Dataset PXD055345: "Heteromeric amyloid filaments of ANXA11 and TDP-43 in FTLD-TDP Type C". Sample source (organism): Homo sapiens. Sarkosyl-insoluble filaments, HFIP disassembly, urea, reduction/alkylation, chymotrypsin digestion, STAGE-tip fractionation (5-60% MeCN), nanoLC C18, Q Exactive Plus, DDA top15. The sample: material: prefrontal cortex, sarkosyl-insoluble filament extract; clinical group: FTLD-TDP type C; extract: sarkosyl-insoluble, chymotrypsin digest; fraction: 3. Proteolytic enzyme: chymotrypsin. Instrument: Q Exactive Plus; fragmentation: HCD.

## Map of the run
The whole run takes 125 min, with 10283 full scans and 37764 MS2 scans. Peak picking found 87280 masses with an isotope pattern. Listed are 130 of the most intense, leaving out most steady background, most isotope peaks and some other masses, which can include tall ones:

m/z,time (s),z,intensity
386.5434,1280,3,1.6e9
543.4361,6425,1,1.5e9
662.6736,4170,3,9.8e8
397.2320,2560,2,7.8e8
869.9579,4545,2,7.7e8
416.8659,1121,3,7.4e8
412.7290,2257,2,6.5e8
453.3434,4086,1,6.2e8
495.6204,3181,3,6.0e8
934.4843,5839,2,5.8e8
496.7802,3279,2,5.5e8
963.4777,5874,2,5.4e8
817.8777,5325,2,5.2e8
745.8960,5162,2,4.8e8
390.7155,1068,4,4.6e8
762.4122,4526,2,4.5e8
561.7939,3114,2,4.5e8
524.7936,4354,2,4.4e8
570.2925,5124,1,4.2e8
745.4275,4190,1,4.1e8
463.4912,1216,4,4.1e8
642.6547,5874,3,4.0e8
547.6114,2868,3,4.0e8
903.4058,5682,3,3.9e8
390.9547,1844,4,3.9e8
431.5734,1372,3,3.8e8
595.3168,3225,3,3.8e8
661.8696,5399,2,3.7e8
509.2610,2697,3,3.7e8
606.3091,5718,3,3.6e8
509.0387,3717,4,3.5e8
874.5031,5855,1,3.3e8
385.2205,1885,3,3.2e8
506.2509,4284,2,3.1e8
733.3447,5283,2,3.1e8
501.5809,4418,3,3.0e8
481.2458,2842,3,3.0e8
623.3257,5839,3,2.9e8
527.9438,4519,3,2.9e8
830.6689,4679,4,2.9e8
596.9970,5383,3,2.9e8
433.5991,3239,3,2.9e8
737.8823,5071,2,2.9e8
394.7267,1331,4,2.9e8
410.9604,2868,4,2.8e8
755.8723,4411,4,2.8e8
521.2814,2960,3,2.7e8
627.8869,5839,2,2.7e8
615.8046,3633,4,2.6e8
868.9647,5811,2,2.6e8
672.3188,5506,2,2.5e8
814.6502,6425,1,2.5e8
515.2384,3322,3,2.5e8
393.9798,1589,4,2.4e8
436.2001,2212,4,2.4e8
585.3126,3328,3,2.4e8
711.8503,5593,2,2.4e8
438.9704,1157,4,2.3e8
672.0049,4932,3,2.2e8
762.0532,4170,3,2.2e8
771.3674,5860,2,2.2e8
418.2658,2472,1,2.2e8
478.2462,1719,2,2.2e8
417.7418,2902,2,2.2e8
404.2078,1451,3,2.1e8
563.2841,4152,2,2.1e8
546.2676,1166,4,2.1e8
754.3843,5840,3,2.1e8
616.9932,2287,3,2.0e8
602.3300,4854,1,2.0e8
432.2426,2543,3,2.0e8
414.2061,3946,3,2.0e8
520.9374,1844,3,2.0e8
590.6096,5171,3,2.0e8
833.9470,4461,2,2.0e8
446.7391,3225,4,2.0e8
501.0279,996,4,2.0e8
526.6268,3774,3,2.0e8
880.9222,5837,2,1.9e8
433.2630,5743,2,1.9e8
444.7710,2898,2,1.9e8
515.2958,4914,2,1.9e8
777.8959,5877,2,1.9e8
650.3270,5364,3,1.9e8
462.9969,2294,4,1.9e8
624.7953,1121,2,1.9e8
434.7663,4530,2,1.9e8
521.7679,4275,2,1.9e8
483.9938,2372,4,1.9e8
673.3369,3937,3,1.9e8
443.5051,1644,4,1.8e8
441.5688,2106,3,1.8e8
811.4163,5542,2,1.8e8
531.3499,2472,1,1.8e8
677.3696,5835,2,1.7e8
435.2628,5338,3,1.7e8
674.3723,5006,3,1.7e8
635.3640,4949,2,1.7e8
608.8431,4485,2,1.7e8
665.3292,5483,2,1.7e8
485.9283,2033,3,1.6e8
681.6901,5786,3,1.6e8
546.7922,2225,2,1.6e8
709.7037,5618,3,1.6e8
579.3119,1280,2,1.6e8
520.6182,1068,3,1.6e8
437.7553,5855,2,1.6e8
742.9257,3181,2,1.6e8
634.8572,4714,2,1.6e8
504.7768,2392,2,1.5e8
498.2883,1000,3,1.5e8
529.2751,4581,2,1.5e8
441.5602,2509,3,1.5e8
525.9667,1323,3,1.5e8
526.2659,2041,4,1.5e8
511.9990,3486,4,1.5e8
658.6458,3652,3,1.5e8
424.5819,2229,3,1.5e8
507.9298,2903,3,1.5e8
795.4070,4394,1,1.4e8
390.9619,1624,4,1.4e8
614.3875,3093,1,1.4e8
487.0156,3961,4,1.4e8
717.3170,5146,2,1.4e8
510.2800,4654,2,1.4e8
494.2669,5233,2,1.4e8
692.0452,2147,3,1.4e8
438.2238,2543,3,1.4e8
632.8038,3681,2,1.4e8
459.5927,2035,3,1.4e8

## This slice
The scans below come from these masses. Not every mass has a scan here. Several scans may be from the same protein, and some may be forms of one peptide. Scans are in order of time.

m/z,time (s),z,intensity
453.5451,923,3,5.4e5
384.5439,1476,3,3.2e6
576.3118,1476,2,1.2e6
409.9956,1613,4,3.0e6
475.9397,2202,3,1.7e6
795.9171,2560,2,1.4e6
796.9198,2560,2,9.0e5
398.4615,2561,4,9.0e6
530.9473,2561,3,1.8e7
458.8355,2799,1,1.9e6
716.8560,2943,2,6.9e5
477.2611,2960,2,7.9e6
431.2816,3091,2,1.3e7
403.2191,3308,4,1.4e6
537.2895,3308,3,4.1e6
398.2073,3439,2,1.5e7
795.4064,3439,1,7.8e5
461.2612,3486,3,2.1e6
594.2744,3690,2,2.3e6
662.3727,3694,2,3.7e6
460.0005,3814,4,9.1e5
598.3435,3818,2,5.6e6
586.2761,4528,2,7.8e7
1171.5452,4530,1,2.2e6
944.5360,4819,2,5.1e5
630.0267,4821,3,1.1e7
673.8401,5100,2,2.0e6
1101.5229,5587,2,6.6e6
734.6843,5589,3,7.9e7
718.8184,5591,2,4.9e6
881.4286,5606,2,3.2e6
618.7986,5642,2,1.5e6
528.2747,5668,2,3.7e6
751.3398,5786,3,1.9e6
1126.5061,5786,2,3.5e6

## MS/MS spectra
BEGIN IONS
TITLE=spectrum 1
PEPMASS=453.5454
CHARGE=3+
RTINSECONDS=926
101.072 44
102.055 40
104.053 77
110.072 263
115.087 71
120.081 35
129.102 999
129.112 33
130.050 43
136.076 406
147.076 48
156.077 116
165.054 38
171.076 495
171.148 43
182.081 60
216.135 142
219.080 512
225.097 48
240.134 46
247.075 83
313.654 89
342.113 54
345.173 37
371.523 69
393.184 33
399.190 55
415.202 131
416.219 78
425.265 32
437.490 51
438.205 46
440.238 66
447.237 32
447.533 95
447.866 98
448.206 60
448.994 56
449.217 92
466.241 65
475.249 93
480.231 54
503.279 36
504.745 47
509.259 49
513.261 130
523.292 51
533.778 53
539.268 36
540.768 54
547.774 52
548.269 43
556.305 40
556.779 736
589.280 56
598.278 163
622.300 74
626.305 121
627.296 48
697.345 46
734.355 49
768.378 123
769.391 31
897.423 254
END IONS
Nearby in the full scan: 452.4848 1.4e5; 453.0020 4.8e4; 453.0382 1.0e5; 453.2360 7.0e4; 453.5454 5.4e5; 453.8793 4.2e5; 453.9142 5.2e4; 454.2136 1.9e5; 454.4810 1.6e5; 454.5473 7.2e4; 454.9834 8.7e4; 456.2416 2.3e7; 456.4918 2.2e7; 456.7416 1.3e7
Ranked matches:
1. DMSKEAARKC(+57.02)Y - 99%
Labelled peaks:
102.055,imm E
104.053,imm M
129.112,imm R
136.076,imm Y
182.081,y1
216.135,SK internal
219.080,a2
247.075,b2
313.654,y4 2+
342.113,y2
371.523,y9 3+
415.202,y10 3+
447.533,precursor-H2O 3+
447.866,precursor-NH3 3+
449.217,y7 2+
504.745,y8-NH3 2+
509.259,b9 2+
513.261,y8 2+
547.774,y9-H2O 2+
548.269,y9-NH3 2+
556.779,y9 2+
589.280,b10 2+
622.300,y10 2+
626.305,y4
697.345,y5
768.378,y6
897.423,y7

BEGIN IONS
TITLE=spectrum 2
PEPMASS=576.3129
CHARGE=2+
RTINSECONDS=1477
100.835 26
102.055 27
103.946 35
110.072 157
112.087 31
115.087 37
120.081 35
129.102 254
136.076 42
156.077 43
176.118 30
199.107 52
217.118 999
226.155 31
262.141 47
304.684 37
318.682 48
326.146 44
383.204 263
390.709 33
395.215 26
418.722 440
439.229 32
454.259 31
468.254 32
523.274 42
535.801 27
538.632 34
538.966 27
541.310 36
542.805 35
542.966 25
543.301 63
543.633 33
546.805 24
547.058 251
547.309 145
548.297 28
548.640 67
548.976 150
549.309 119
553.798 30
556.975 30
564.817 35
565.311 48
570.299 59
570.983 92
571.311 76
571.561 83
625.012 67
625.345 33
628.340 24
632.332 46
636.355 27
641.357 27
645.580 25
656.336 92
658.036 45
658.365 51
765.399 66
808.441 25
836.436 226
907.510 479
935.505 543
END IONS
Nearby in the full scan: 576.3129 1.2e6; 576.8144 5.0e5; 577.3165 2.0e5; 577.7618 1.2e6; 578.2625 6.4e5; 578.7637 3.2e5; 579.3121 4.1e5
Ranked matches:
1. RTHQIEAVPT - 99%
Labelled peaks:
102.055,y1-H2O
110.072,imm H
112.087,imm R-NH3
199.107,y2-H2O
217.118,y2
318.682,b5 2+
383.204,b6 2+
395.215,b3
418.722,b7 2+
468.254,b8 2+
523.274,b4
636.355,b5
765.399,b6
808.441,a7
836.436,b7
907.510,a8
935.505,b8

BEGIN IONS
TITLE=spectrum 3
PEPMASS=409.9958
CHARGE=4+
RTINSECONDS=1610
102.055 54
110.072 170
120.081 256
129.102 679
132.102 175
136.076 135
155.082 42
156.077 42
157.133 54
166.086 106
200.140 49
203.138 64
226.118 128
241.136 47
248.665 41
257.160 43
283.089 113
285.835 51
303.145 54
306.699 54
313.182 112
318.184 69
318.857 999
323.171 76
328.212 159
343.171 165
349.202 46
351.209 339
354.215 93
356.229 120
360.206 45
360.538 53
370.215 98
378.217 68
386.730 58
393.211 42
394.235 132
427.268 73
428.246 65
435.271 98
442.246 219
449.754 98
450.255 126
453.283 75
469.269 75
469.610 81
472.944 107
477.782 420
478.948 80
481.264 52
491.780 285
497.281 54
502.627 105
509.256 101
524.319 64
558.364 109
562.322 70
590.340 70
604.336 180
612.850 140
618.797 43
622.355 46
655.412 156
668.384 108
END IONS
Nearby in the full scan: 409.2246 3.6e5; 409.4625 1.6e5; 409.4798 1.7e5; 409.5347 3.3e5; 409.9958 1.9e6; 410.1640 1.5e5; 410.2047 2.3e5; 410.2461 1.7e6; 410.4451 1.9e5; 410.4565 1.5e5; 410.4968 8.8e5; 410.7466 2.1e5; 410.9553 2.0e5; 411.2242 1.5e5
Ranked matches:
1. RGEAGKRQVPGAKVAL - 99%
Labelled peaks:
102.055,imm E
132.102,y1
203.138,y2
226.118,PGA internal
257.160,AGK internal
328.212,y7 2+
343.171,b3
354.215,PGAK internal
356.229,GAKV internal
360.538,b10 3+
378.217,b7 2+
442.246,b8 2+
453.283,PGAKV internal
478.948,b14 3+
491.780,b9 2+
502.627,b15 3+
524.319,PGAKVA internal
558.364,y6
604.336,b12 2+
655.412,y7
668.384,b13 2+

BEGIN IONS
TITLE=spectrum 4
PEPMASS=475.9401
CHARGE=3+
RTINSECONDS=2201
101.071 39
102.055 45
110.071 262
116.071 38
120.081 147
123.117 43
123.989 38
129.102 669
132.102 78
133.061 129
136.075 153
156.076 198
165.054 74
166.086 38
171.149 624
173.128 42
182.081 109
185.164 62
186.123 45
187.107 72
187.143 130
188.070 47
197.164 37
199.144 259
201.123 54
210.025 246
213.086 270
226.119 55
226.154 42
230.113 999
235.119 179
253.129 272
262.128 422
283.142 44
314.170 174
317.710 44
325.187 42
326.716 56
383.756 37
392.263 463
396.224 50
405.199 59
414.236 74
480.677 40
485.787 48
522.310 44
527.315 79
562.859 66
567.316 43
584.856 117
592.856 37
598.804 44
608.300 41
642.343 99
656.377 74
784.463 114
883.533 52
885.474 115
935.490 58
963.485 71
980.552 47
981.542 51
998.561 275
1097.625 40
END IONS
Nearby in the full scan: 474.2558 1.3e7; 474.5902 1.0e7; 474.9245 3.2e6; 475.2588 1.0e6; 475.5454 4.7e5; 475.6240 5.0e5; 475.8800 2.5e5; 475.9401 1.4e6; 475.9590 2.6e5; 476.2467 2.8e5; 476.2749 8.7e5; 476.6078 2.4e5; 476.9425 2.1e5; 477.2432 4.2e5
Ranked matches:
1. VVDVKNGKGSVLPN - 90%
Labelled peaks:
133.061,y1
171.149,a2
199.144,b2
213.086,y2-NH3
230.113,y2
314.170,b3
325.187,y3-H2O
885.474,y9

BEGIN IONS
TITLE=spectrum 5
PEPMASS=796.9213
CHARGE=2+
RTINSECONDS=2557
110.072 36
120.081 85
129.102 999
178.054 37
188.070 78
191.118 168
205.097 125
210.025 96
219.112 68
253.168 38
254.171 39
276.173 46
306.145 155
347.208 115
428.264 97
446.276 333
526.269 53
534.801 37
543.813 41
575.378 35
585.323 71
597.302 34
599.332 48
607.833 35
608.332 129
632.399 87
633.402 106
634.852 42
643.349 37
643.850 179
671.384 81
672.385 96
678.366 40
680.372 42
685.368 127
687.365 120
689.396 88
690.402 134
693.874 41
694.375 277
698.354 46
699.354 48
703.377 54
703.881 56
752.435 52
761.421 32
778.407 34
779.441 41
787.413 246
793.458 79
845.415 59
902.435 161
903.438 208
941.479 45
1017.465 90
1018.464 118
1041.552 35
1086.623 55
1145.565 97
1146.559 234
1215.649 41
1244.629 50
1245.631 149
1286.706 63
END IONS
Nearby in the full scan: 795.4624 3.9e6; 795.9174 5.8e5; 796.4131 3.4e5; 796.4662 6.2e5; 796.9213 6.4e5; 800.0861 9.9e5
Ranked matches:
1. AFKVKDGPGGKEATW as its M+2 isotope - 99%
Labelled peaks:
120.081,imm F
191.118,a2
205.097,y1
219.112,b2
306.145,y2
347.208,b3
428.264,b4-H2O
446.276,b4
534.801,b11-NH3 2+
607.833,b12 2+
608.332,b12 2+ iso1
643.349,b13 2+
643.850,b13 2+ iso1
671.384,b6-H2O
672.385,b6-H2O iso1
689.396,b6
690.402,b6 iso1
693.874,b14 2+
694.375,b14 2+ iso1
845.415,y8
902.435,y9
903.438,y9 iso1
1017.465,y10
1018.464,y10 iso1
1145.565,y11
1146.559,y11 iso1
1244.629,y12
1245.631,y12 iso1

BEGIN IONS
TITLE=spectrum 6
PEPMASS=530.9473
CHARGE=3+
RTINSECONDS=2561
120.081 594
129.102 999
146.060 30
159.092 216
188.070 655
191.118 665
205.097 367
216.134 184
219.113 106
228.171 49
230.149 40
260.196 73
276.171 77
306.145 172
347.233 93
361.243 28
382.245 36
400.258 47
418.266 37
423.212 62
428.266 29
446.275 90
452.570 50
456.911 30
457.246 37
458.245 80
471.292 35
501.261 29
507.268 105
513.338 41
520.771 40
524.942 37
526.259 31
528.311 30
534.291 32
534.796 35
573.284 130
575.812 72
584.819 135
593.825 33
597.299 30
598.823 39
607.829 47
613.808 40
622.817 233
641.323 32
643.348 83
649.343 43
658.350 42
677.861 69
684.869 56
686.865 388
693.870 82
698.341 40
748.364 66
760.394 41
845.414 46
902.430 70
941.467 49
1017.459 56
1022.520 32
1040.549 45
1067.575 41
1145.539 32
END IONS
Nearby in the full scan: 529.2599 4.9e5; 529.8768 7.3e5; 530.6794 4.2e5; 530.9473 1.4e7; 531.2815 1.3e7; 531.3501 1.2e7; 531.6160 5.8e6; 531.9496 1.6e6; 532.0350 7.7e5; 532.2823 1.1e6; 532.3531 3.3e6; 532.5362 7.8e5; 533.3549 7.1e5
Ranked matches:
1. AFKVKDGPGGKEATW - 99%
Labelled peaks:
120.081,imm F
159.092,imm W
191.118,a2
205.097,y1
219.113,b2
228.171,KV internal
276.171,FK internal
306.145,y2
423.212,y8 2+
428.266,b4-H2O
446.275,b4
458.245,y13 3+
471.292,KVKD internal
507.268,y14 3+
524.942,precursor-H2O 3+
534.796,b11-NH3 2+
573.284,y11 2+
598.823,b12-H2O 2+
607.829,b12 2+
613.808,y12-H2O 2+
622.817,y12 2+
643.348,b13 2+
677.861,y13-H2O 2+
684.869,b14-H2O 2+
686.865,y13 2+
693.870,b14 2+
748.364,y7
760.394,y14 2+
845.414,y8
902.430,y9
1017.459,y10

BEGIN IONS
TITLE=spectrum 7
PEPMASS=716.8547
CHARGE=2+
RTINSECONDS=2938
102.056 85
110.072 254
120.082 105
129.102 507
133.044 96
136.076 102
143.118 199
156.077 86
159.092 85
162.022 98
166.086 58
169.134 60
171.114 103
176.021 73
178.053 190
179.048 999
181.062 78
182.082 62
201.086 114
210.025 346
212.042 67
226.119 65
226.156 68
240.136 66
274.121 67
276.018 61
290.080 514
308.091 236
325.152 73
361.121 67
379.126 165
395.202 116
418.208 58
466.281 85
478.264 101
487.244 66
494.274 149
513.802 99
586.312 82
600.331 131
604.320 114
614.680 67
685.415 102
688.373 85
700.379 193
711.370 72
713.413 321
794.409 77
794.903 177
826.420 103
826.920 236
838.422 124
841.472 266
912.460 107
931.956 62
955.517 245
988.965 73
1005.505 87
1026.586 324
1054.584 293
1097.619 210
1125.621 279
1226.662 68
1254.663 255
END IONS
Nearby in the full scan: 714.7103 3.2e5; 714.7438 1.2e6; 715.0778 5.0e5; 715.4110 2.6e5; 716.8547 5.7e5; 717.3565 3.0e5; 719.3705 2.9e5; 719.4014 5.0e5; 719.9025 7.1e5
Ranked matches:
1. MARQLIQGGVAEC(+57.02) - 99%
Labelled peaks:
102.056,imm E
133.044,imm C(cam)
179.048,y1
290.080,y2-H2O
308.091,y2
361.121,y3-H2O
379.126,y3
478.264,b9 2+
487.244,b4
600.331,b5
685.415,a6
713.413,b6
841.472,b7
955.517,b9
1026.586,a10
1054.584,b10
1097.619,a11
1125.621,b11
1226.662,a12
1254.663,b12

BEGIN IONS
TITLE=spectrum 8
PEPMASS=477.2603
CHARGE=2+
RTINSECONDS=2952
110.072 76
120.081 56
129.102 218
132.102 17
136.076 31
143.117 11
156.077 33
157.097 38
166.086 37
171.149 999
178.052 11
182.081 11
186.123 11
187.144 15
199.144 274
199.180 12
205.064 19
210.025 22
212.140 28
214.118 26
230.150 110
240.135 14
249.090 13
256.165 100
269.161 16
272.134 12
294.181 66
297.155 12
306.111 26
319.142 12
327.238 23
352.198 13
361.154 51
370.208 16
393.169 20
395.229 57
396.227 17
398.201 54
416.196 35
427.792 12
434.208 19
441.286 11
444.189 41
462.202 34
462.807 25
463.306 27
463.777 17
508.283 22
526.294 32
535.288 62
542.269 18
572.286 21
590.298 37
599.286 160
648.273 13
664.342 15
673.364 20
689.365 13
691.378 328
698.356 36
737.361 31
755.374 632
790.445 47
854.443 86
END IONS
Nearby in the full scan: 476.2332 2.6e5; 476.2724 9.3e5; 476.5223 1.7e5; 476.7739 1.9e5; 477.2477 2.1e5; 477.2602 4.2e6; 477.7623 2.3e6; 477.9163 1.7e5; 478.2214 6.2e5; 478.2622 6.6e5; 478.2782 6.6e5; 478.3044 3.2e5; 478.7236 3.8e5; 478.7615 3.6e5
Ranked matches:
1. VVGVGM(+15.99)TKF - 99%
Labelled peaks:
120.081,imm F
129.102,VG-CO internal
157.097,VG internal
166.086,y1
171.149,a2
199.144,b2
205.064,GM(+15.99) internal
212.140,TK-H2O internal
214.118,GVG internal
230.150,TK internal
249.090,M(+15.99)T internal
256.165,b3
294.181,y2
306.111,GM(+15.99)T internal
361.154,GVGM(+15.99) internal
395.229,y3
434.208,GM(+15.99)TK internal
535.288,y5-CH4SO
542.269,y4
599.286,y5
691.378,y7-CH4SO
698.356,y6
737.361,y7-H2O
755.374,y7
790.445,y8-CH4SO
854.443,y8

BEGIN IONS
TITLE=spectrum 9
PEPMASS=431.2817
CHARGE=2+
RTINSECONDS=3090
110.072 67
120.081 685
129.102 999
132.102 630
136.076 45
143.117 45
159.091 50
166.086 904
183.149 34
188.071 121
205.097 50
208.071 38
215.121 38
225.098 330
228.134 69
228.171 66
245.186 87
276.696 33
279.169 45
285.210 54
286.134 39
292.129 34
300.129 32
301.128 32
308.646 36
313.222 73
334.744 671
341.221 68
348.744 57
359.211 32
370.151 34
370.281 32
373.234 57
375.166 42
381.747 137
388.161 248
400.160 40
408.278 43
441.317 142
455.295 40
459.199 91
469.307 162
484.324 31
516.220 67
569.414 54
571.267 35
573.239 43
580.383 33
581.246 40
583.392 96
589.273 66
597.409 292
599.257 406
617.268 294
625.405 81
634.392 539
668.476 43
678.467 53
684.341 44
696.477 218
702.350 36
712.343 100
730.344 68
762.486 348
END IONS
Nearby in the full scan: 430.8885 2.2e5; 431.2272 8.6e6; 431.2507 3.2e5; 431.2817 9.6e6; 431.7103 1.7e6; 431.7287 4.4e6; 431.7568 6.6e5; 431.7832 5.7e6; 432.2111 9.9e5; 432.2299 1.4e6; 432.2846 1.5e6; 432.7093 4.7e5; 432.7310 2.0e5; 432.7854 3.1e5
Ranked matches:
1. VKKIGGIF - 60%
Labelled peaks:
120.081,imm F
166.086,y1
228.134,IGG internal
228.171,b2
279.169,y2
341.221,IGGI internal
348.744,b7 2+
370.281,KKI internal
373.234,y7-NH3 2+
381.747,y7 2+
583.392,b6
634.392,y6
668.476,a7
678.467,b7-H2O
696.477,b7
762.486,y7

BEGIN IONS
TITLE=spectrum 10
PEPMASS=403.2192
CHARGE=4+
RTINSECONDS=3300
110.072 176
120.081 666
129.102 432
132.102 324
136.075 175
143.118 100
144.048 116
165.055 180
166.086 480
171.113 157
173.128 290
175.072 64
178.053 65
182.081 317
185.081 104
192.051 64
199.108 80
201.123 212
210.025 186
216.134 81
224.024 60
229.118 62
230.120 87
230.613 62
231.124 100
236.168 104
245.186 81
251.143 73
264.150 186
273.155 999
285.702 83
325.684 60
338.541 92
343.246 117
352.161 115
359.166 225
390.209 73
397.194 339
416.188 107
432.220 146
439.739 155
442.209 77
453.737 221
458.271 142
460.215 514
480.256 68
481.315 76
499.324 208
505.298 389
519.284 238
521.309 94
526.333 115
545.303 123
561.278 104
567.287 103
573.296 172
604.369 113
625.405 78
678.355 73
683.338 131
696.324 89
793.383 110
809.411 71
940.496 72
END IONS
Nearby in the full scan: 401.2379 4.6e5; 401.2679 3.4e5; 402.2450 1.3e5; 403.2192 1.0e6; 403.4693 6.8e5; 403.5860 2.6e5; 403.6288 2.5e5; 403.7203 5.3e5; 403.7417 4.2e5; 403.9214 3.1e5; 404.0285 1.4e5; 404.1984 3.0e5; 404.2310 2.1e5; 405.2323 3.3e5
Ranked matches:
1. SDRTIPTDKHVDLL - 90%
Labelled peaks:
110.072,imm H
132.102,y1
175.072,a2
230.613,b4 2+
245.186,y2
352.161,HVD internal
359.166,b3
432.220,a4
442.209,b4-H2O
460.215,b4
480.256,DKHV internal
519.284,y9 2+
545.303,a5
567.287,b10-H2O 2+
573.296,b5
678.355,PTDKHV internal
683.338,b12 2+

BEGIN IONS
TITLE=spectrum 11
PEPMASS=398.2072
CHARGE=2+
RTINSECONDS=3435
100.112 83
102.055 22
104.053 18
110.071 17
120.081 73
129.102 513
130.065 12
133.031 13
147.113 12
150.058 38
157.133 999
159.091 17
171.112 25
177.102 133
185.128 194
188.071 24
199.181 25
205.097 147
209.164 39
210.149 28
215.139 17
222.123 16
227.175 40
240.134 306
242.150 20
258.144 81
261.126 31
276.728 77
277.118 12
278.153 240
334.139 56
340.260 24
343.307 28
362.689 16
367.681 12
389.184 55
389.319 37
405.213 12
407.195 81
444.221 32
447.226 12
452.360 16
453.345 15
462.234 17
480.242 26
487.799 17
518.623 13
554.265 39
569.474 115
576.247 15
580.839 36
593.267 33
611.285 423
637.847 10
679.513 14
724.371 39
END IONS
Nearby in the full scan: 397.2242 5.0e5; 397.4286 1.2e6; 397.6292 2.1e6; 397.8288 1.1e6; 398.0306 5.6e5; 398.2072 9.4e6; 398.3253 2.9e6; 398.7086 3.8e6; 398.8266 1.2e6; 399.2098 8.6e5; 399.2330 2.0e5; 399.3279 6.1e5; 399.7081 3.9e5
Ranked matches:
1. ALGFEKM - 99%
Labelled peaks:
102.055,imm E
104.053,imm M
120.081,imm F
150.058,y1
157.133,a2
171.112,LG internal
177.102,GF-CO internal
185.128,b2
205.097,GF internal
240.134,EK-H2O internal
242.150,b3
258.144,EK internal
261.126,y2-NH3
277.118,FE internal
278.153,y2
334.139,GFE internal
362.689,y6 2+
389.184,y3-H2O
405.213,FEK internal
407.195,y3
447.226,LGFE internal
462.234,GFEK internal
554.265,y4
611.285,y5
724.371,y6

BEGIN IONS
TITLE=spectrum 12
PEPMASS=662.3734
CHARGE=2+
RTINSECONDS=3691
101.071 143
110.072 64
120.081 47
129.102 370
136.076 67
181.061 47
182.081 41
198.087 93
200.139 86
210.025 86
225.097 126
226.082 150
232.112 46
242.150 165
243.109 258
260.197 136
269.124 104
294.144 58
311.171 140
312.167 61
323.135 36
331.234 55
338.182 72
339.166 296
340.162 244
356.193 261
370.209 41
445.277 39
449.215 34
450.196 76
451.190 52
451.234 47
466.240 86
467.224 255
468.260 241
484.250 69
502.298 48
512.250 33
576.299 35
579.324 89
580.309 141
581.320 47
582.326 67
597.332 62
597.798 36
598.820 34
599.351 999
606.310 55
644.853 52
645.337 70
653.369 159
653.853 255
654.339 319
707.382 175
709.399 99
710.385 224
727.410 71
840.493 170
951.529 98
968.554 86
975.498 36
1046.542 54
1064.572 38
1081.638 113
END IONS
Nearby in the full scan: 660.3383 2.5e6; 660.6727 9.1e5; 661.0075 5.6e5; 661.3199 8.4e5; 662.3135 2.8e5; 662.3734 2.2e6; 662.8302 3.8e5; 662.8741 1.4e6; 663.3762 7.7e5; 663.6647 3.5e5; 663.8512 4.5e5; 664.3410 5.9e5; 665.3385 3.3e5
Ranked matches:
1. QNLQLQPGNAKL - 99%
Labelled peaks:
101.071,a1
200.139,AK internal
225.097,b2-H2O
226.082,b2-NH3
242.150,LQ internal
243.109,b2
260.197,y2
269.124,PGN internal
331.234,y3
338.182,b3-H2O
339.166,b3-NH3
340.162,PGNA internal
356.193,b3
370.209,QLQ internal
445.277,y4
466.240,b4-H2O
467.224,b4-NH3
468.260,PGNAK internal
484.250,b4
502.298,y5
579.324,b5-H2O
580.309,b5-NH3
582.326,y6-NH3
597.332,b5
599.351,y6
653.369,precursor-H2O 2+
653.853,precursor-NH3 2+
707.382,b6-H2O
710.385,y7-NH3
727.410,y7
840.493,y8
951.529,y9-NH3
968.554,y9
975.498,b9-H2O
1046.542,b10-H2O
1081.638,y10

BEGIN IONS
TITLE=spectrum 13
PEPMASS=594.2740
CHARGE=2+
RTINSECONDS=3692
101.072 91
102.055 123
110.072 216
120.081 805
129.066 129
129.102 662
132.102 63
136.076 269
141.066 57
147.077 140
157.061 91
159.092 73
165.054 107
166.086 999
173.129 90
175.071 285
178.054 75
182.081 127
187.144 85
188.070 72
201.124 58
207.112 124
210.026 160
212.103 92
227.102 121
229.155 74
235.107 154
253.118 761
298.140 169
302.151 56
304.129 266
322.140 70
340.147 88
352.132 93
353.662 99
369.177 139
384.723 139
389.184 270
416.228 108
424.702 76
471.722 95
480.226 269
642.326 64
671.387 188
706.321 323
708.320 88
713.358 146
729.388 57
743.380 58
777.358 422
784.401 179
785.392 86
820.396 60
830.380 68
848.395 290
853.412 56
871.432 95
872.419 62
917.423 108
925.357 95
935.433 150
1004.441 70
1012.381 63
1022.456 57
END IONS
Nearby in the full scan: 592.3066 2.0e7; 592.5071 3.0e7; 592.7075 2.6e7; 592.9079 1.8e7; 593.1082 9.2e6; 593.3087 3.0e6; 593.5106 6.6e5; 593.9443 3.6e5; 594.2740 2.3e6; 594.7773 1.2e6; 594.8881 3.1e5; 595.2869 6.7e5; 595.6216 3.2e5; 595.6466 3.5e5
Ranked matches:
1. KM(+15.99)GFPEAASSF - 99%
Labelled peaks:
102.055,imm E
120.081,imm F
147.077,SS-CO internal
157.061,SS-H2O internal
166.086,y1
175.071,SS internal
227.102,PE internal
235.107,y2-H2O
253.118,y2
298.140,PEA internal
302.151,GFP internal
322.140,y3-H2O
340.147,y3
352.132,M(+15.99)GF internal
353.662,b6 2+
369.177,PEAA internal
389.184,b7 2+
416.228,b4-CH4SO
424.702,b8 2+
480.226,b4
642.326,b6-CH4SO
706.321,b6
708.320,y7
713.358,b7-CH4SO
777.358,b7
784.401,b8-CH4SO
820.396,a8
830.380,b8-H2O
848.395,b8
871.432,b9-CH4SO
917.423,b9-H2O
935.433,b9
1004.441,b10-H2O
1022.456,b10

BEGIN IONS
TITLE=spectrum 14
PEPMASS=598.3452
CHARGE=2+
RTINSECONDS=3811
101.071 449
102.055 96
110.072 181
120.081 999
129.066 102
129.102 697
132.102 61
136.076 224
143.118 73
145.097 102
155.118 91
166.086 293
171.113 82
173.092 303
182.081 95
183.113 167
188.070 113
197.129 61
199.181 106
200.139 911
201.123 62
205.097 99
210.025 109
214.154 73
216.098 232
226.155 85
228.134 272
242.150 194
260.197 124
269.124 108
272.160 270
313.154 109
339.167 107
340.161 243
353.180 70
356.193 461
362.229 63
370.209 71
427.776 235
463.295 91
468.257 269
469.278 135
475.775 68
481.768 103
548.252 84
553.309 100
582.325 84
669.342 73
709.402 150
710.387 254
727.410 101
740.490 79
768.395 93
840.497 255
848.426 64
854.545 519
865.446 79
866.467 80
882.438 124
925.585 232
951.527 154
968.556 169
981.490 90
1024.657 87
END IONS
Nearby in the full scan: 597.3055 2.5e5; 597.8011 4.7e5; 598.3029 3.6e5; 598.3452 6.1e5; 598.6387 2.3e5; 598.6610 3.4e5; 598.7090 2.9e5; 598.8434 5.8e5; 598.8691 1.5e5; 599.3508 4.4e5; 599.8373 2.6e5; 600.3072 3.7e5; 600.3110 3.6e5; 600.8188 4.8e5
Against scan 12, the neutral mass is about 128.06 Da lighter. Shared peaks include that scan's y2, y7, y8 and y9. Shifted by that mass: scan 12's b3 to 228.134 (b2 here), b4 to 356.193 (b3 here), b5 to 469.278 (b4 here).
Ranked matches:
1. NLQLQPGNAKL - 99%
Labelled peaks:
101.071,imm Q
132.102,y1
200.139,a2
228.134,b2
260.197,y2
269.124,PGN internal
339.167,b3-NH3
340.161,PGNA internal
356.193,b3
370.209,QLQ internal
468.257,PGNAK internal
469.278,b4
582.325,y6-NH3
710.387,y7-NH3
727.410,y7
840.497,y8
848.426,b8-NH3
865.446,b8
951.527,y9-NH3
968.556,y9

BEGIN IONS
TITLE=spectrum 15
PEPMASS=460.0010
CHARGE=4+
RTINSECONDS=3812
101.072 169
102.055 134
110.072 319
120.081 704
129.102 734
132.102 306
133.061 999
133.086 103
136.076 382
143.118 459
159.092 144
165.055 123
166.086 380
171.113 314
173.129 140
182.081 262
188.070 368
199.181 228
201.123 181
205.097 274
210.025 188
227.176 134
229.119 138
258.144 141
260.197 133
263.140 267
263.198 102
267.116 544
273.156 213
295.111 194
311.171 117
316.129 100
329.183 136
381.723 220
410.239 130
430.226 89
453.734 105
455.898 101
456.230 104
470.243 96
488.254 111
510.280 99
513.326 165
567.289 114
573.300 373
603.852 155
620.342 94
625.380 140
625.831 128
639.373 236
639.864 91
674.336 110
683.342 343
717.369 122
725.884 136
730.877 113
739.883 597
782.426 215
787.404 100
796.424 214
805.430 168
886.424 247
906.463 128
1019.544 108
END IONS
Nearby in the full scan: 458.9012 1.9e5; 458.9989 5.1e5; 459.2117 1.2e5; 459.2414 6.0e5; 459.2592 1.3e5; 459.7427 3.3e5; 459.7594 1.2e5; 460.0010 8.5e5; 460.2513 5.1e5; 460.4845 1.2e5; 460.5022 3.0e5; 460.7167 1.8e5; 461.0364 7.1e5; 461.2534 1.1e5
Ranked matches:
1. SDRTIPTDKHVDLLIN - 90%
Labelled peaks:
110.072,imm H
133.061,y1
229.119,y2-NH3
455.898,b12 3+
456.230,b12 3+ iso1
567.289,b10-H2O 2+
573.300,b5
625.831,b11 2+
674.336,b12-H2O 2+
683.342,b12 2+
730.877,b13-H2O 2+
739.883,b13 2+
796.424,b14 2+
886.424,b8

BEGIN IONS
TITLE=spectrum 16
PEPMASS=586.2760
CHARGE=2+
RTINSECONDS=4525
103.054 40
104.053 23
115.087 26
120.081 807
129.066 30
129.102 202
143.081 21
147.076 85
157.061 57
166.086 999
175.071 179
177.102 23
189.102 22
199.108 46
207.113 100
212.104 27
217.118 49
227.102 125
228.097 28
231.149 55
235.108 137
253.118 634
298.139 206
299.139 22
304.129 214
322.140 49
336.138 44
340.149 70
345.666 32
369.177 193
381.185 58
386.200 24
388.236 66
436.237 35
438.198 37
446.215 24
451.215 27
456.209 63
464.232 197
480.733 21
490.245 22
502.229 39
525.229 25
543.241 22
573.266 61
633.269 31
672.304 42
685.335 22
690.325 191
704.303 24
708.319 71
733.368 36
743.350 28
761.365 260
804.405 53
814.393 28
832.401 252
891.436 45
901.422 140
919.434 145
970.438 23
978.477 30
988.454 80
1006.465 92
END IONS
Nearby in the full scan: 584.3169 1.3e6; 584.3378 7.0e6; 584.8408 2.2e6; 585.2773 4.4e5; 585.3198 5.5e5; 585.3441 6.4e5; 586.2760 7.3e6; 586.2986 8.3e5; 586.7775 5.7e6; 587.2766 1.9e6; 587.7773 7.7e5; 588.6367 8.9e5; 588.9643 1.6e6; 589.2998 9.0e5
Relative to scan 13, this peptide measures about 16.00 Da lighter. Shared peaks include that scan's y1, y2, y3 and y7. Shifted by that mass, divided by the ion's charge: that scan's b4 to 464.232, b6 to 690.325, b6 2+ to 345.666, b7 to 761.365, b7 2+ to 381.185.
Ranked matches:
1. KMGFPEAASSF - 99%
Labelled peaks:
104.053,imm M
115.087,AA-CO internal
120.081,imm F
143.081,AA internal
147.076,SS-CO internal
157.061,SS-H2O internal
166.086,y1
175.071,SS internal
199.108,PE-CO internal
227.102,PE internal
235.108,y2-H2O
253.118,y2
298.139,PEA internal
322.140,y3-H2O
336.138,MGF internal
340.149,y3
345.666,b6 2+
369.177,PEAA internal
381.185,b7 2+
436.237,a4
451.215,b9-H2O 2+
456.209,PEAAS internal
464.232,b4
543.241,PEAASS internal
690.325,b6
708.319,y7
733.368,a7
743.350,b7-H2O
761.365,b7
804.405,a8
814.393,b8-H2O
832.401,b8
891.436,a9
901.422,b9-H2O
919.434,b9
988.454,b10-H2O
1006.465,b10

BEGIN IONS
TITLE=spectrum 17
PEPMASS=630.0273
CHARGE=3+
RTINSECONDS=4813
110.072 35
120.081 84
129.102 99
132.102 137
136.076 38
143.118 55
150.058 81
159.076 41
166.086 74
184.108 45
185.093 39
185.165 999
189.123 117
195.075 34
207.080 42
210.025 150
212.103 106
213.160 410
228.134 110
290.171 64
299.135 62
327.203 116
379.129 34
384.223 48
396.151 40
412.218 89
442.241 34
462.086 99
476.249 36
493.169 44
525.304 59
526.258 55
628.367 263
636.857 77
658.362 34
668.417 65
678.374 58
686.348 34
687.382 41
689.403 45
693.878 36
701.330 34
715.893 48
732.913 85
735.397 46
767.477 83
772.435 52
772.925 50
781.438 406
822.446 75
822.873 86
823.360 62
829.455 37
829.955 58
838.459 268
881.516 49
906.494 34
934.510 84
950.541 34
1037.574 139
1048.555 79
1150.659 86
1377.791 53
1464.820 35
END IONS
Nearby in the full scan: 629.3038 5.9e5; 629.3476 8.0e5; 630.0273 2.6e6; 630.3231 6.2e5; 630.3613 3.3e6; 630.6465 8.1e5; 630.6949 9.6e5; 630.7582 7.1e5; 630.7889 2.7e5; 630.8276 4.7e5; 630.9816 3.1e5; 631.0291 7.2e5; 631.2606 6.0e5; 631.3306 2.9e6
Ranked matches:
1. VINPSGGLISKGHPLGATGL - 99%
Labelled peaks:
110.072,imm H
132.102,y1
159.076,TG internal
184.108,NP-CO internal
185.093,PS internal
185.165,a2
189.123,y2
212.103,NP internal
213.160,b2
228.134,IN internal
290.171,y3
299.135,NPS internal
327.203,b3
412.218,INPS internal
525.304,b11-NH3 2+
628.367,y7
689.403,y15 2+
732.913,y16 2+
772.435,y17-H2O 2+
772.925,y17-NH3 2+
781.438,y17 2+
822.446,y9
829.455,y18-H2O 2+
829.955,y18-NH3 2+
838.459,y18 2+
950.541,y10
1037.574,y11
1150.659,y12
1377.791,y15
1464.820,y16

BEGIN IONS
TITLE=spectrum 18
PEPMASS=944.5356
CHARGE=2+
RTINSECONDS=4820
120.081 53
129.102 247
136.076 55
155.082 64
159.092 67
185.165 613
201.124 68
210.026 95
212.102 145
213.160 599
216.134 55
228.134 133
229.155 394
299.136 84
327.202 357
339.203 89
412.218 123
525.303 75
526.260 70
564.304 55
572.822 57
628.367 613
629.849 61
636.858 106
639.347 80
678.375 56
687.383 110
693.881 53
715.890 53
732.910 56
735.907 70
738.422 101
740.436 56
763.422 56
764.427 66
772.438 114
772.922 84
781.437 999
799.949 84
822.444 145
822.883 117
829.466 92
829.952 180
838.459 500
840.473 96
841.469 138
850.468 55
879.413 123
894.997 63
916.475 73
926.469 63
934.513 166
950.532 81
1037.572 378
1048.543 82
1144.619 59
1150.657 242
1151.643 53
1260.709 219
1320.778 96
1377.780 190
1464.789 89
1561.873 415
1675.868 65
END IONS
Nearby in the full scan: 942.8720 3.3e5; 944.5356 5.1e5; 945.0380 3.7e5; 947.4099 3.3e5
Same neutral mass as scan 17, in a different charge state and at about the same time. Recurring here: scan 17's y10, y11, y12, y15, y16, y16 2+, y17 2+ and y18 2+.
Ranked matches:
1. VINPSGGLISKGHPLGATGL - 99%
Labelled peaks:
185.165,a2
201.124,IS internal
212.102,NP internal
213.160,b2
216.134,SK internal
228.134,IN internal
299.136,NPS internal
327.202,b3
339.203,PLGA internal
412.218,INPS internal
525.303,b11-NH3 2+
628.367,y7
732.910,y16 2+
738.422,b8
764.427,b16 2+
772.438,y17-H2O 2+
772.922,y17-NH3 2+
781.437,y17 2+
799.949,b17 2+
822.444,y9
829.466,y18-H2O 2+
829.952,y18-NH3 2+
838.459,y18 2+
841.469,b18-H2O 2+
850.468,b18 2+
894.997,y19 2+
950.532,y10
1037.572,y11
1150.657,y12
1260.709,b13
1320.778,y14
1377.780,y15
1464.789,y16
1561.873,y17

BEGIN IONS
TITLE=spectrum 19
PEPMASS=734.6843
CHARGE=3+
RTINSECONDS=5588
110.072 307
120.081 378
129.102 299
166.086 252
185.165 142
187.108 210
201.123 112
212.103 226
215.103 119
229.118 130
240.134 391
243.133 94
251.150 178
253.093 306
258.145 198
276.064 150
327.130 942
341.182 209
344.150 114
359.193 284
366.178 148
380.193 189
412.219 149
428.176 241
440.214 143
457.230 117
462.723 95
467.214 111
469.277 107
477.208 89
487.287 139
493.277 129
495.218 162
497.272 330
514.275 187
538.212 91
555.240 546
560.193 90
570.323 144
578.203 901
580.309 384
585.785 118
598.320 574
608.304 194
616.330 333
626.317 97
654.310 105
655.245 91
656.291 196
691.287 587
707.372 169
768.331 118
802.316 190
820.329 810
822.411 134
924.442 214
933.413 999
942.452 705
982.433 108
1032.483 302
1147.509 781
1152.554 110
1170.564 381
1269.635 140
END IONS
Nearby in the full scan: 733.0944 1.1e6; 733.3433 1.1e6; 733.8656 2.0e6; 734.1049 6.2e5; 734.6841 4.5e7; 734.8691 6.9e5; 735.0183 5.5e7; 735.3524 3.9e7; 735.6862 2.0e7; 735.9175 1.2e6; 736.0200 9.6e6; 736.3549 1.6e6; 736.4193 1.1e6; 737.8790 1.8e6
Ranked matches:
1. EKSGLTPNDIDVIELHDC(+57.02)F - 99%
Labelled peaks:
110.072,imm H
120.081,imm F
166.086,y1
187.108,DV-CO internal
201.123,DI-CO internal
212.103,PN internal
215.103,DV internal
229.118,DI internal
240.134,b2-H2O
243.133,IE internal
251.150,LH internal
253.093,HD internal
258.145,b2
276.064,DC(+57.02) internal
327.130,PND internal
359.193,SGLT internal
366.178,LHD internal
380.193,ELH internal
428.176,TPND internal
440.214,PNDI internal
457.230,DVIE internal
462.723,b9-H2O 2+
467.214,y7 2+
493.277,IELH internal
495.218,ELHD internal
497.272,b5-H2O
555.240,PNDID internal
560.193,y4-H2O
578.203,y4
585.785,b11 2+
598.320,b6-H2O
616.330,b6
626.317,b12-H2O 2+
654.310,PNDIDV internal
691.287,y5
802.316,y6-H2O
820.329,y6
924.442,b9-H2O
933.413,y7
942.452,b9
1032.483,y8
1147.509,y9
1152.554,b11-H2O
1170.564,b11
1269.635,b12

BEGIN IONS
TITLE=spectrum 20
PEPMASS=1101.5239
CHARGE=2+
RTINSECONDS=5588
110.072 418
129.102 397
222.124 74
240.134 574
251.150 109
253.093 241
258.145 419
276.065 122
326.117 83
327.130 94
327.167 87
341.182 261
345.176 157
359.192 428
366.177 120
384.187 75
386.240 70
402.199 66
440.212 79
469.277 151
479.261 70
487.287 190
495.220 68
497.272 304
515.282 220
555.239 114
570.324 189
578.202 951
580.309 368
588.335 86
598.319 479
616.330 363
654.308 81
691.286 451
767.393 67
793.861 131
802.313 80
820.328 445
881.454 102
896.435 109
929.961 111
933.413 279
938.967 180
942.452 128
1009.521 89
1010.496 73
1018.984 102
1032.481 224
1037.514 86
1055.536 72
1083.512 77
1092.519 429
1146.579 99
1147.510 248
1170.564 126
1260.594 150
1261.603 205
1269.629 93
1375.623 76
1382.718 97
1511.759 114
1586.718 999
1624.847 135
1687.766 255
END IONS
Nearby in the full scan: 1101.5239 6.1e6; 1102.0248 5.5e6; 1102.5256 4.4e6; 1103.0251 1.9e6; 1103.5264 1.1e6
Same neutral mass as scan 19, in a different charge state and at about the same time. Shared peaks include that scan's b11, b12, y4, y5, y6, y7, y8 and y9.
Ranked matches:
1. EKSGLTPNDIDVIELHDC(+57.02)F - 99%
Labelled peaks:
110.072,imm H
240.134,b2-H2O
251.150,LH internal
253.093,HD internal
258.145,b2
276.065,DC(+57.02) internal
326.117,y2
327.130,PND internal
327.167,b3-H2O
345.176,b3
359.192,SGLT internal
366.177,LHD internal
384.187,b4-H2O
386.240,KSGL internal
402.199,b4
440.212,PNDI internal
487.287,a5
495.220,ELHD internal
497.272,b5-H2O
515.282,b5
555.239,PNDID internal
578.202,y4
588.335,a6
598.319,b6-H2O
616.330,b6
654.308,PNDIDV internal
691.286,y5
793.861,y13 2+
802.313,y6-H2O
820.328,y6
881.454,b16 2+
929.961,b17-H2O 2+
933.413,y7
938.967,b17 2+
942.452,b9
1018.984,b18 2+
1032.481,y8
1055.536,b10
1092.519,precursor-H2O 2+
1147.510,y9
1170.564,b11
1260.594,y10
1261.603,y10 iso1
1269.629,b12
1375.623,y11
1382.718,b13
1511.759,b14
1586.718,y13
1624.847,b15
1687.766,y14

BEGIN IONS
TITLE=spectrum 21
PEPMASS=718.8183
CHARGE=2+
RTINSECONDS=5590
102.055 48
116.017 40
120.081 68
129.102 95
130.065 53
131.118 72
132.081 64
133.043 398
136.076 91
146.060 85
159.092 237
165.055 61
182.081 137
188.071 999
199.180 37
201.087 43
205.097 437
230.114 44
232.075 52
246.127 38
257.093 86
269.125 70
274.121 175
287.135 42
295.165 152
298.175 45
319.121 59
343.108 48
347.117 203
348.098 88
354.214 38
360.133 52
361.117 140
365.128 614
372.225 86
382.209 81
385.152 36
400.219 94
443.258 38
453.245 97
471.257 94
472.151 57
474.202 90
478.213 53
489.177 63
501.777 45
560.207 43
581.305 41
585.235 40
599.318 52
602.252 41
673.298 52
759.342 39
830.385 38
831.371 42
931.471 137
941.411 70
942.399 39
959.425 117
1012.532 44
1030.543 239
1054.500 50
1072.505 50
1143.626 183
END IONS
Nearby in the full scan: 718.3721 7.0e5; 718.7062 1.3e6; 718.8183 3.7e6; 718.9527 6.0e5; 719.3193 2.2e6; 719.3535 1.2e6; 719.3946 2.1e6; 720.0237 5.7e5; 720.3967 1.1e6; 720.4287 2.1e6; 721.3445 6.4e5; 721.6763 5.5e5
Ranked matches:
1. GATGLAQC(+57.02)AELC(+57.02)W - 99%
Labelled peaks:
102.055,imm E
133.043,imm C(cam)
159.092,imm W
205.097,y1
230.114,b3
269.125,b4-H2O
287.135,b4
343.108,C(+57.02)AE-H2O internal
347.117,y2-H2O
360.133,AQC(+57.02) internal
361.117,C(+57.02)AE internal
365.128,y2
372.225,a5
382.209,b5-H2O
400.219,b5
443.258,a6
453.245,b6-H2O
471.257,b6
474.202,C(+57.02)AEL internal
478.213,y3
489.177,QC(+57.02)AE internal
581.305,b7-H2O
599.318,b7
759.342,b8
830.385,b9
941.411,b10-H2O
942.399,b10-NH3
959.425,b10
1054.500,b11-H2O
1072.505,b11

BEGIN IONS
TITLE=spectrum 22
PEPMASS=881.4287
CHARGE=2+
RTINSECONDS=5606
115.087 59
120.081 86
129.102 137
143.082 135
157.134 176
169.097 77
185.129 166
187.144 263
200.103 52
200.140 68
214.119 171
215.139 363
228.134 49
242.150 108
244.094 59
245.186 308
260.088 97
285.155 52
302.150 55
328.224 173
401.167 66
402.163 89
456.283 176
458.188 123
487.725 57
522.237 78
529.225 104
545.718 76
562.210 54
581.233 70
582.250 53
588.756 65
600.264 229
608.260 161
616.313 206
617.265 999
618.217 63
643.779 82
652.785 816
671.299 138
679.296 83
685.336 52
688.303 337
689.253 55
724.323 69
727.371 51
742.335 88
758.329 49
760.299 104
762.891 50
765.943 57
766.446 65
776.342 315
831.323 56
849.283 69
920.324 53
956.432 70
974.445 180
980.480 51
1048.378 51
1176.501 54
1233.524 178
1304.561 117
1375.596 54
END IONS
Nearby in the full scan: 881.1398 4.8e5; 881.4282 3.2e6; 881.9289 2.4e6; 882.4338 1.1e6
Ranked matches:
1. TILQC(+57.02)C(+57.02)PTSDGAAAAIL - 99%
Labelled peaks:
187.144,a2
200.103,GAA internal
214.119,AAA internal
215.139,b2
244.094,DGA internal
245.186,y2
260.088,SDG internal
285.155,AAAA internal
328.224,b3
401.167,PTSD internal
456.283,b4
458.188,PTSDG internal
529.225,PTSDGA internal
562.210,LQC(+57.02)C(+57.02) internal
616.313,b5
758.329,b6-H2O
776.342,b6
956.432,b8-H2O
974.445,b8
1176.501,b10
1233.524,b11
1304.561,b12
1375.596,b13

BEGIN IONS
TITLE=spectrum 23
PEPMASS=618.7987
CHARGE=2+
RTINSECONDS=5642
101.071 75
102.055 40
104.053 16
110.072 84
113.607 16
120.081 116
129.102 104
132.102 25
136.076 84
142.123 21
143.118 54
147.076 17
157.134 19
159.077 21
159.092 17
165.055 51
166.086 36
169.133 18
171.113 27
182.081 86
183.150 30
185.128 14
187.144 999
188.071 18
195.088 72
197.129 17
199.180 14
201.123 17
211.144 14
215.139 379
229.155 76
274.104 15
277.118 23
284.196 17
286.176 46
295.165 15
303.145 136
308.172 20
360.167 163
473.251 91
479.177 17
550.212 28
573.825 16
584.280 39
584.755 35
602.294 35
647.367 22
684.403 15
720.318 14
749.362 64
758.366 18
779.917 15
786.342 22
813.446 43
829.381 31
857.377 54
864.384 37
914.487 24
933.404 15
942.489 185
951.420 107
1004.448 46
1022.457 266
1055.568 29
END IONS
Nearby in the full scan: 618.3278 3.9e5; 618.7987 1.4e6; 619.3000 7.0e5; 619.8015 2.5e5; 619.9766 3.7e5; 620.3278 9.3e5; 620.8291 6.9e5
Ranked matches:
1. TLASDFEIGHF - 99%
Labelled peaks:
102.055,imm E
110.072,imm H
120.081,imm F
143.118,IG-CO internal
157.134,LA-CO internal
159.077,AS internal
166.086,y1
171.113,IG internal
185.128,LA internal
187.144,a2
195.088,GH internal
197.129,b2-H2O
215.139,b2
274.104,ASD internal
277.118,FE internal
286.176,b3
303.145,y2
308.172,IGH internal
360.167,y3
473.251,y4
479.177,SDFE internal
584.280,y5-H2O
602.294,y5
749.362,y6
864.384,y7
933.404,y8-H2O
951.420,y8
1004.448,y9-H2O
1022.457,y9

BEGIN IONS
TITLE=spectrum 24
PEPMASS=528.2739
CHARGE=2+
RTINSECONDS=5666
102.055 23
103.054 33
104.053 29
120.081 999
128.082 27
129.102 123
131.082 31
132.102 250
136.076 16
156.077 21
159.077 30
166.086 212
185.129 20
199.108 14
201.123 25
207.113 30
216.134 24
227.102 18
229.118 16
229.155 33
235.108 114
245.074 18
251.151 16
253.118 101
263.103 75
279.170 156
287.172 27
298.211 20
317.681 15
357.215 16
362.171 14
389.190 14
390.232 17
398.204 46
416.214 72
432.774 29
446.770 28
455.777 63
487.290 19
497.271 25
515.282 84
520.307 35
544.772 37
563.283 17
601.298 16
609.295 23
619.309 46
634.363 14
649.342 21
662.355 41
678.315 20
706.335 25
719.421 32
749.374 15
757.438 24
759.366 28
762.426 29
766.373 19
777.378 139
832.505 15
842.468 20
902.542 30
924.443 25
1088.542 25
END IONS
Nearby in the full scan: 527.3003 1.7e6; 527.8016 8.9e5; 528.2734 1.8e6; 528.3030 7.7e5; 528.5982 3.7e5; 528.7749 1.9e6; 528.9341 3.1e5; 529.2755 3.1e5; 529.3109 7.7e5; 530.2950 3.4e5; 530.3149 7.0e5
Ranked matches:
1. ASKEVFDFL - 99%
Labelled peaks:
102.055,imm E
120.081,imm F
131.082,a2
132.102,y1
159.077,b2
201.123,EV-CO internal
216.134,SK internal
229.118,EV internal
235.108,FD-CO internal
263.103,FD internal
279.170,y2
287.172,b3
357.215,KEV internal
362.171,VFD internal
389.190,b7 2+
398.204,b4-H2O
416.214,b4
487.290,a5
497.271,b5-H2O
515.282,b5
662.355,b6
759.366,b7-H2O
777.378,b7
924.443,b8

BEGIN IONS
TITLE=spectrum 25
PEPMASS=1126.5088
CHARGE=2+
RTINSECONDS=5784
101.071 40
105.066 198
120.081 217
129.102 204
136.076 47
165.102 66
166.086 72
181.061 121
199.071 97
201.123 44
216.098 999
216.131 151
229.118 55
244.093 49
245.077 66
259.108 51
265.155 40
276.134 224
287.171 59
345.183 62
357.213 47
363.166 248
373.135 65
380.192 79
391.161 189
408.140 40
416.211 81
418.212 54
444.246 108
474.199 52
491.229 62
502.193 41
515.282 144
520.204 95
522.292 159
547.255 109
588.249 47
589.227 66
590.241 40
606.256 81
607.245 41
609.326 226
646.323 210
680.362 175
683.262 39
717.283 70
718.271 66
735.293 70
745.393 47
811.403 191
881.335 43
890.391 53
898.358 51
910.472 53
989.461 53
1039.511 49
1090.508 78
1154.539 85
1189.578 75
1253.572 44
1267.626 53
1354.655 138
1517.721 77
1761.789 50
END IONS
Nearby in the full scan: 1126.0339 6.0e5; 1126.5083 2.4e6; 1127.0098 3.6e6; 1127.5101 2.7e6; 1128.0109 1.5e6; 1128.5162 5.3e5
Ranked matches:
1. SQFQDEYSLDEVMASKEVF - 99%
Labelled peaks:
101.071,imm Q
120.081,imm F
136.076,imm Y
166.086,y1
199.071,b2-NH3
201.123,SL internal
216.098,b2
229.118,LD internal
244.093,QD internal
245.077,DE internal
265.155,y2
276.134,QF internal
287.171,ASK internal
357.213,KEV internal
363.166,b3
373.135,QDE internal
391.161,FQD internal
408.140,DEY internal
418.212,MASK internal
444.246,SKEV internal
474.199,b4-NH3
491.229,b4
520.204,FQDE internal
522.292,y4
589.227,b5-NH3
606.256,b5
609.326,y5
680.362,y6
717.283,b6-H2O
718.271,b6-NH3
735.293,b6
811.403,y7
881.335,b7-NH3
898.358,b7
910.472,y8
1039.511,y9
1154.539,y10
1267.626,y11
1354.655,y12
1517.721,y13
1761.789,y15

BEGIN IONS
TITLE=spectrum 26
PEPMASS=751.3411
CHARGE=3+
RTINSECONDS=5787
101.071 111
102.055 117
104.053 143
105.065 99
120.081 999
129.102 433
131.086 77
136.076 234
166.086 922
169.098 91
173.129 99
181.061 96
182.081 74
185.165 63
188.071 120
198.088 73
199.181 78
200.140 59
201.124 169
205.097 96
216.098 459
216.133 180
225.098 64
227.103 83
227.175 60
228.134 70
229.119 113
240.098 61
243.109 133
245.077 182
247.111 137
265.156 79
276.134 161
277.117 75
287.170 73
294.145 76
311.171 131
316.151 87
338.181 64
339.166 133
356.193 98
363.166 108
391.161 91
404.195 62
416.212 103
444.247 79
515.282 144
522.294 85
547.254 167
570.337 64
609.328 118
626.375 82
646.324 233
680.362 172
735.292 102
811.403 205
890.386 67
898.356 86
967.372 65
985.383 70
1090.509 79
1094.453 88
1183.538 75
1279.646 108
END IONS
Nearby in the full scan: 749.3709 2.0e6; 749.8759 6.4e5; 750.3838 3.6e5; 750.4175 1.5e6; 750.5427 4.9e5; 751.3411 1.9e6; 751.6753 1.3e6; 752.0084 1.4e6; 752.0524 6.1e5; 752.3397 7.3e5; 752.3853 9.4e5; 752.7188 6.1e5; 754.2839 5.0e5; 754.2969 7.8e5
Same neutral mass as scan 25, in a different charge state and at about the same time. The peaks in common include that scan's b6, b7, y1, y2, y4, y5, y6 and y7.
Ranked matches:
1. SQFQDEYSLDEVMASKEVF - 99%
Labelled peaks:
101.071,imm Q
102.055,imm E
104.053,imm M
120.081,imm F
136.076,imm Y
166.086,y1
173.129,SL-CO internal
198.088,b2-H2O
201.124,SL internal
216.098,b2
216.133,SK internal
229.119,LD internal
245.077,DE internal
265.156,y2
276.134,QF internal
287.170,ASK internal
316.151,SLD internal
363.166,b3
391.161,FQD internal
404.195,QFQ internal
416.212,ASKE internal
444.247,SKEV internal
522.294,y4
609.328,y5
680.362,y6
735.292,b6
811.403,y7
898.356,b7
967.372,b8-H2O
985.383,b8

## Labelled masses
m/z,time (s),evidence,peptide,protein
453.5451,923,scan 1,DMSKEAARKC(+57.02)Y,SCP2
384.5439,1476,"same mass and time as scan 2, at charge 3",RTHQIEAVPT,SCP2
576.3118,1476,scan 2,RTHQIEAVPT,SCP2
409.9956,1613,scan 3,RGEAGKRQVPGAKVAL,SCP2
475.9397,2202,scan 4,VVDVKNGKGSVLPN,SCP2
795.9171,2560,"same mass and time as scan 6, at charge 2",AFKVKDGPGGKEATW,SCP2
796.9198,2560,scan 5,AFKVKDGPGGKEATW as its M+2 isotope,SCP2
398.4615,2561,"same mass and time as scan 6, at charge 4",AFKVKDGPGGKEATW,SCP2
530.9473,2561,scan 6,AFKVKDGPGGKEATW,SCP2
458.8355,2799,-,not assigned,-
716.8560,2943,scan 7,MARQLIQGGVAEC(+57.02),SCP2
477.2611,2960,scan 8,VVGVGM(+15.99)TKF,SCP2
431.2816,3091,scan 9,VKKIGGIF (uncertain),"SCP2, if the peptide is right"
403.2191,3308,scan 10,SDRTIPTDKHVDLL,SCP2
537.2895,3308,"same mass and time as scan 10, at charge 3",SDRTIPTDKHVDLL,SCP2
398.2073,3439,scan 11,ALGFEKM,SCP2
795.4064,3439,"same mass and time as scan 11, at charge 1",ALGFEKM,SCP2
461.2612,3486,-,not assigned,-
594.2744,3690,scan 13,KM(+15.99)GFPEAASSF,SCP2
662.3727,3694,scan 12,QNLQLQPGNAKL,SCP2
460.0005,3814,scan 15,SDRTIPTDKHVDLLIN,SCP2
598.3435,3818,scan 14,NLQLQPGNAKL,SCP2
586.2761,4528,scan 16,KMGFPEAASSF,SCP2
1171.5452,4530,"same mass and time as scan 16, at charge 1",KMGFPEAASSF,SCP2
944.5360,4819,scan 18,VINPSGGLISKGHPLGATGL,SCP2
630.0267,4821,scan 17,VINPSGGLISKGHPLGATGL,SCP2
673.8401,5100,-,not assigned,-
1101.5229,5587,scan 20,EKSGLTPNDIDVIELHDC(+57.02)F,SCP2
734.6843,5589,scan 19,EKSGLTPNDIDVIELHDC(+57.02)F,SCP2
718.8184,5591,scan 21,GATGLAQC(+57.02)AELC(+57.02)W,SCP2
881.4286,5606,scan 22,TILQC(+57.02)C(+57.02)PTSDGAAAAIL,SCP2
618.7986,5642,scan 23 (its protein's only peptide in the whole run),TLASDFEIGHF,NAP1L4 (rests on one peptide)
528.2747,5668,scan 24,ASKEVFDFL,SCP2
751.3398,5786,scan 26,SQFQDEYSLDEVMASKEVF,SCP2
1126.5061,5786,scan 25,SQFQDEYSLDEVMASKEVF,SCP2

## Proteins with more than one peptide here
- Scans 1, 2, 3, 4, 5, 6, 7, 8, 10, 11, 12, 13, 14, 15, 16, 17, 18, 19, 20, 21, 22, 24, 25 and 26: 19 peptides of Sterol carrier protein 2 (SCP2, P22307). These scans cover residues 16-24, 103-115, 118-124, 134-149, 198-236, 279-308, 343-370, 373-388, 404-424, 460-488 and 536-547 of its 547 residues. Scan 9 may belong here too.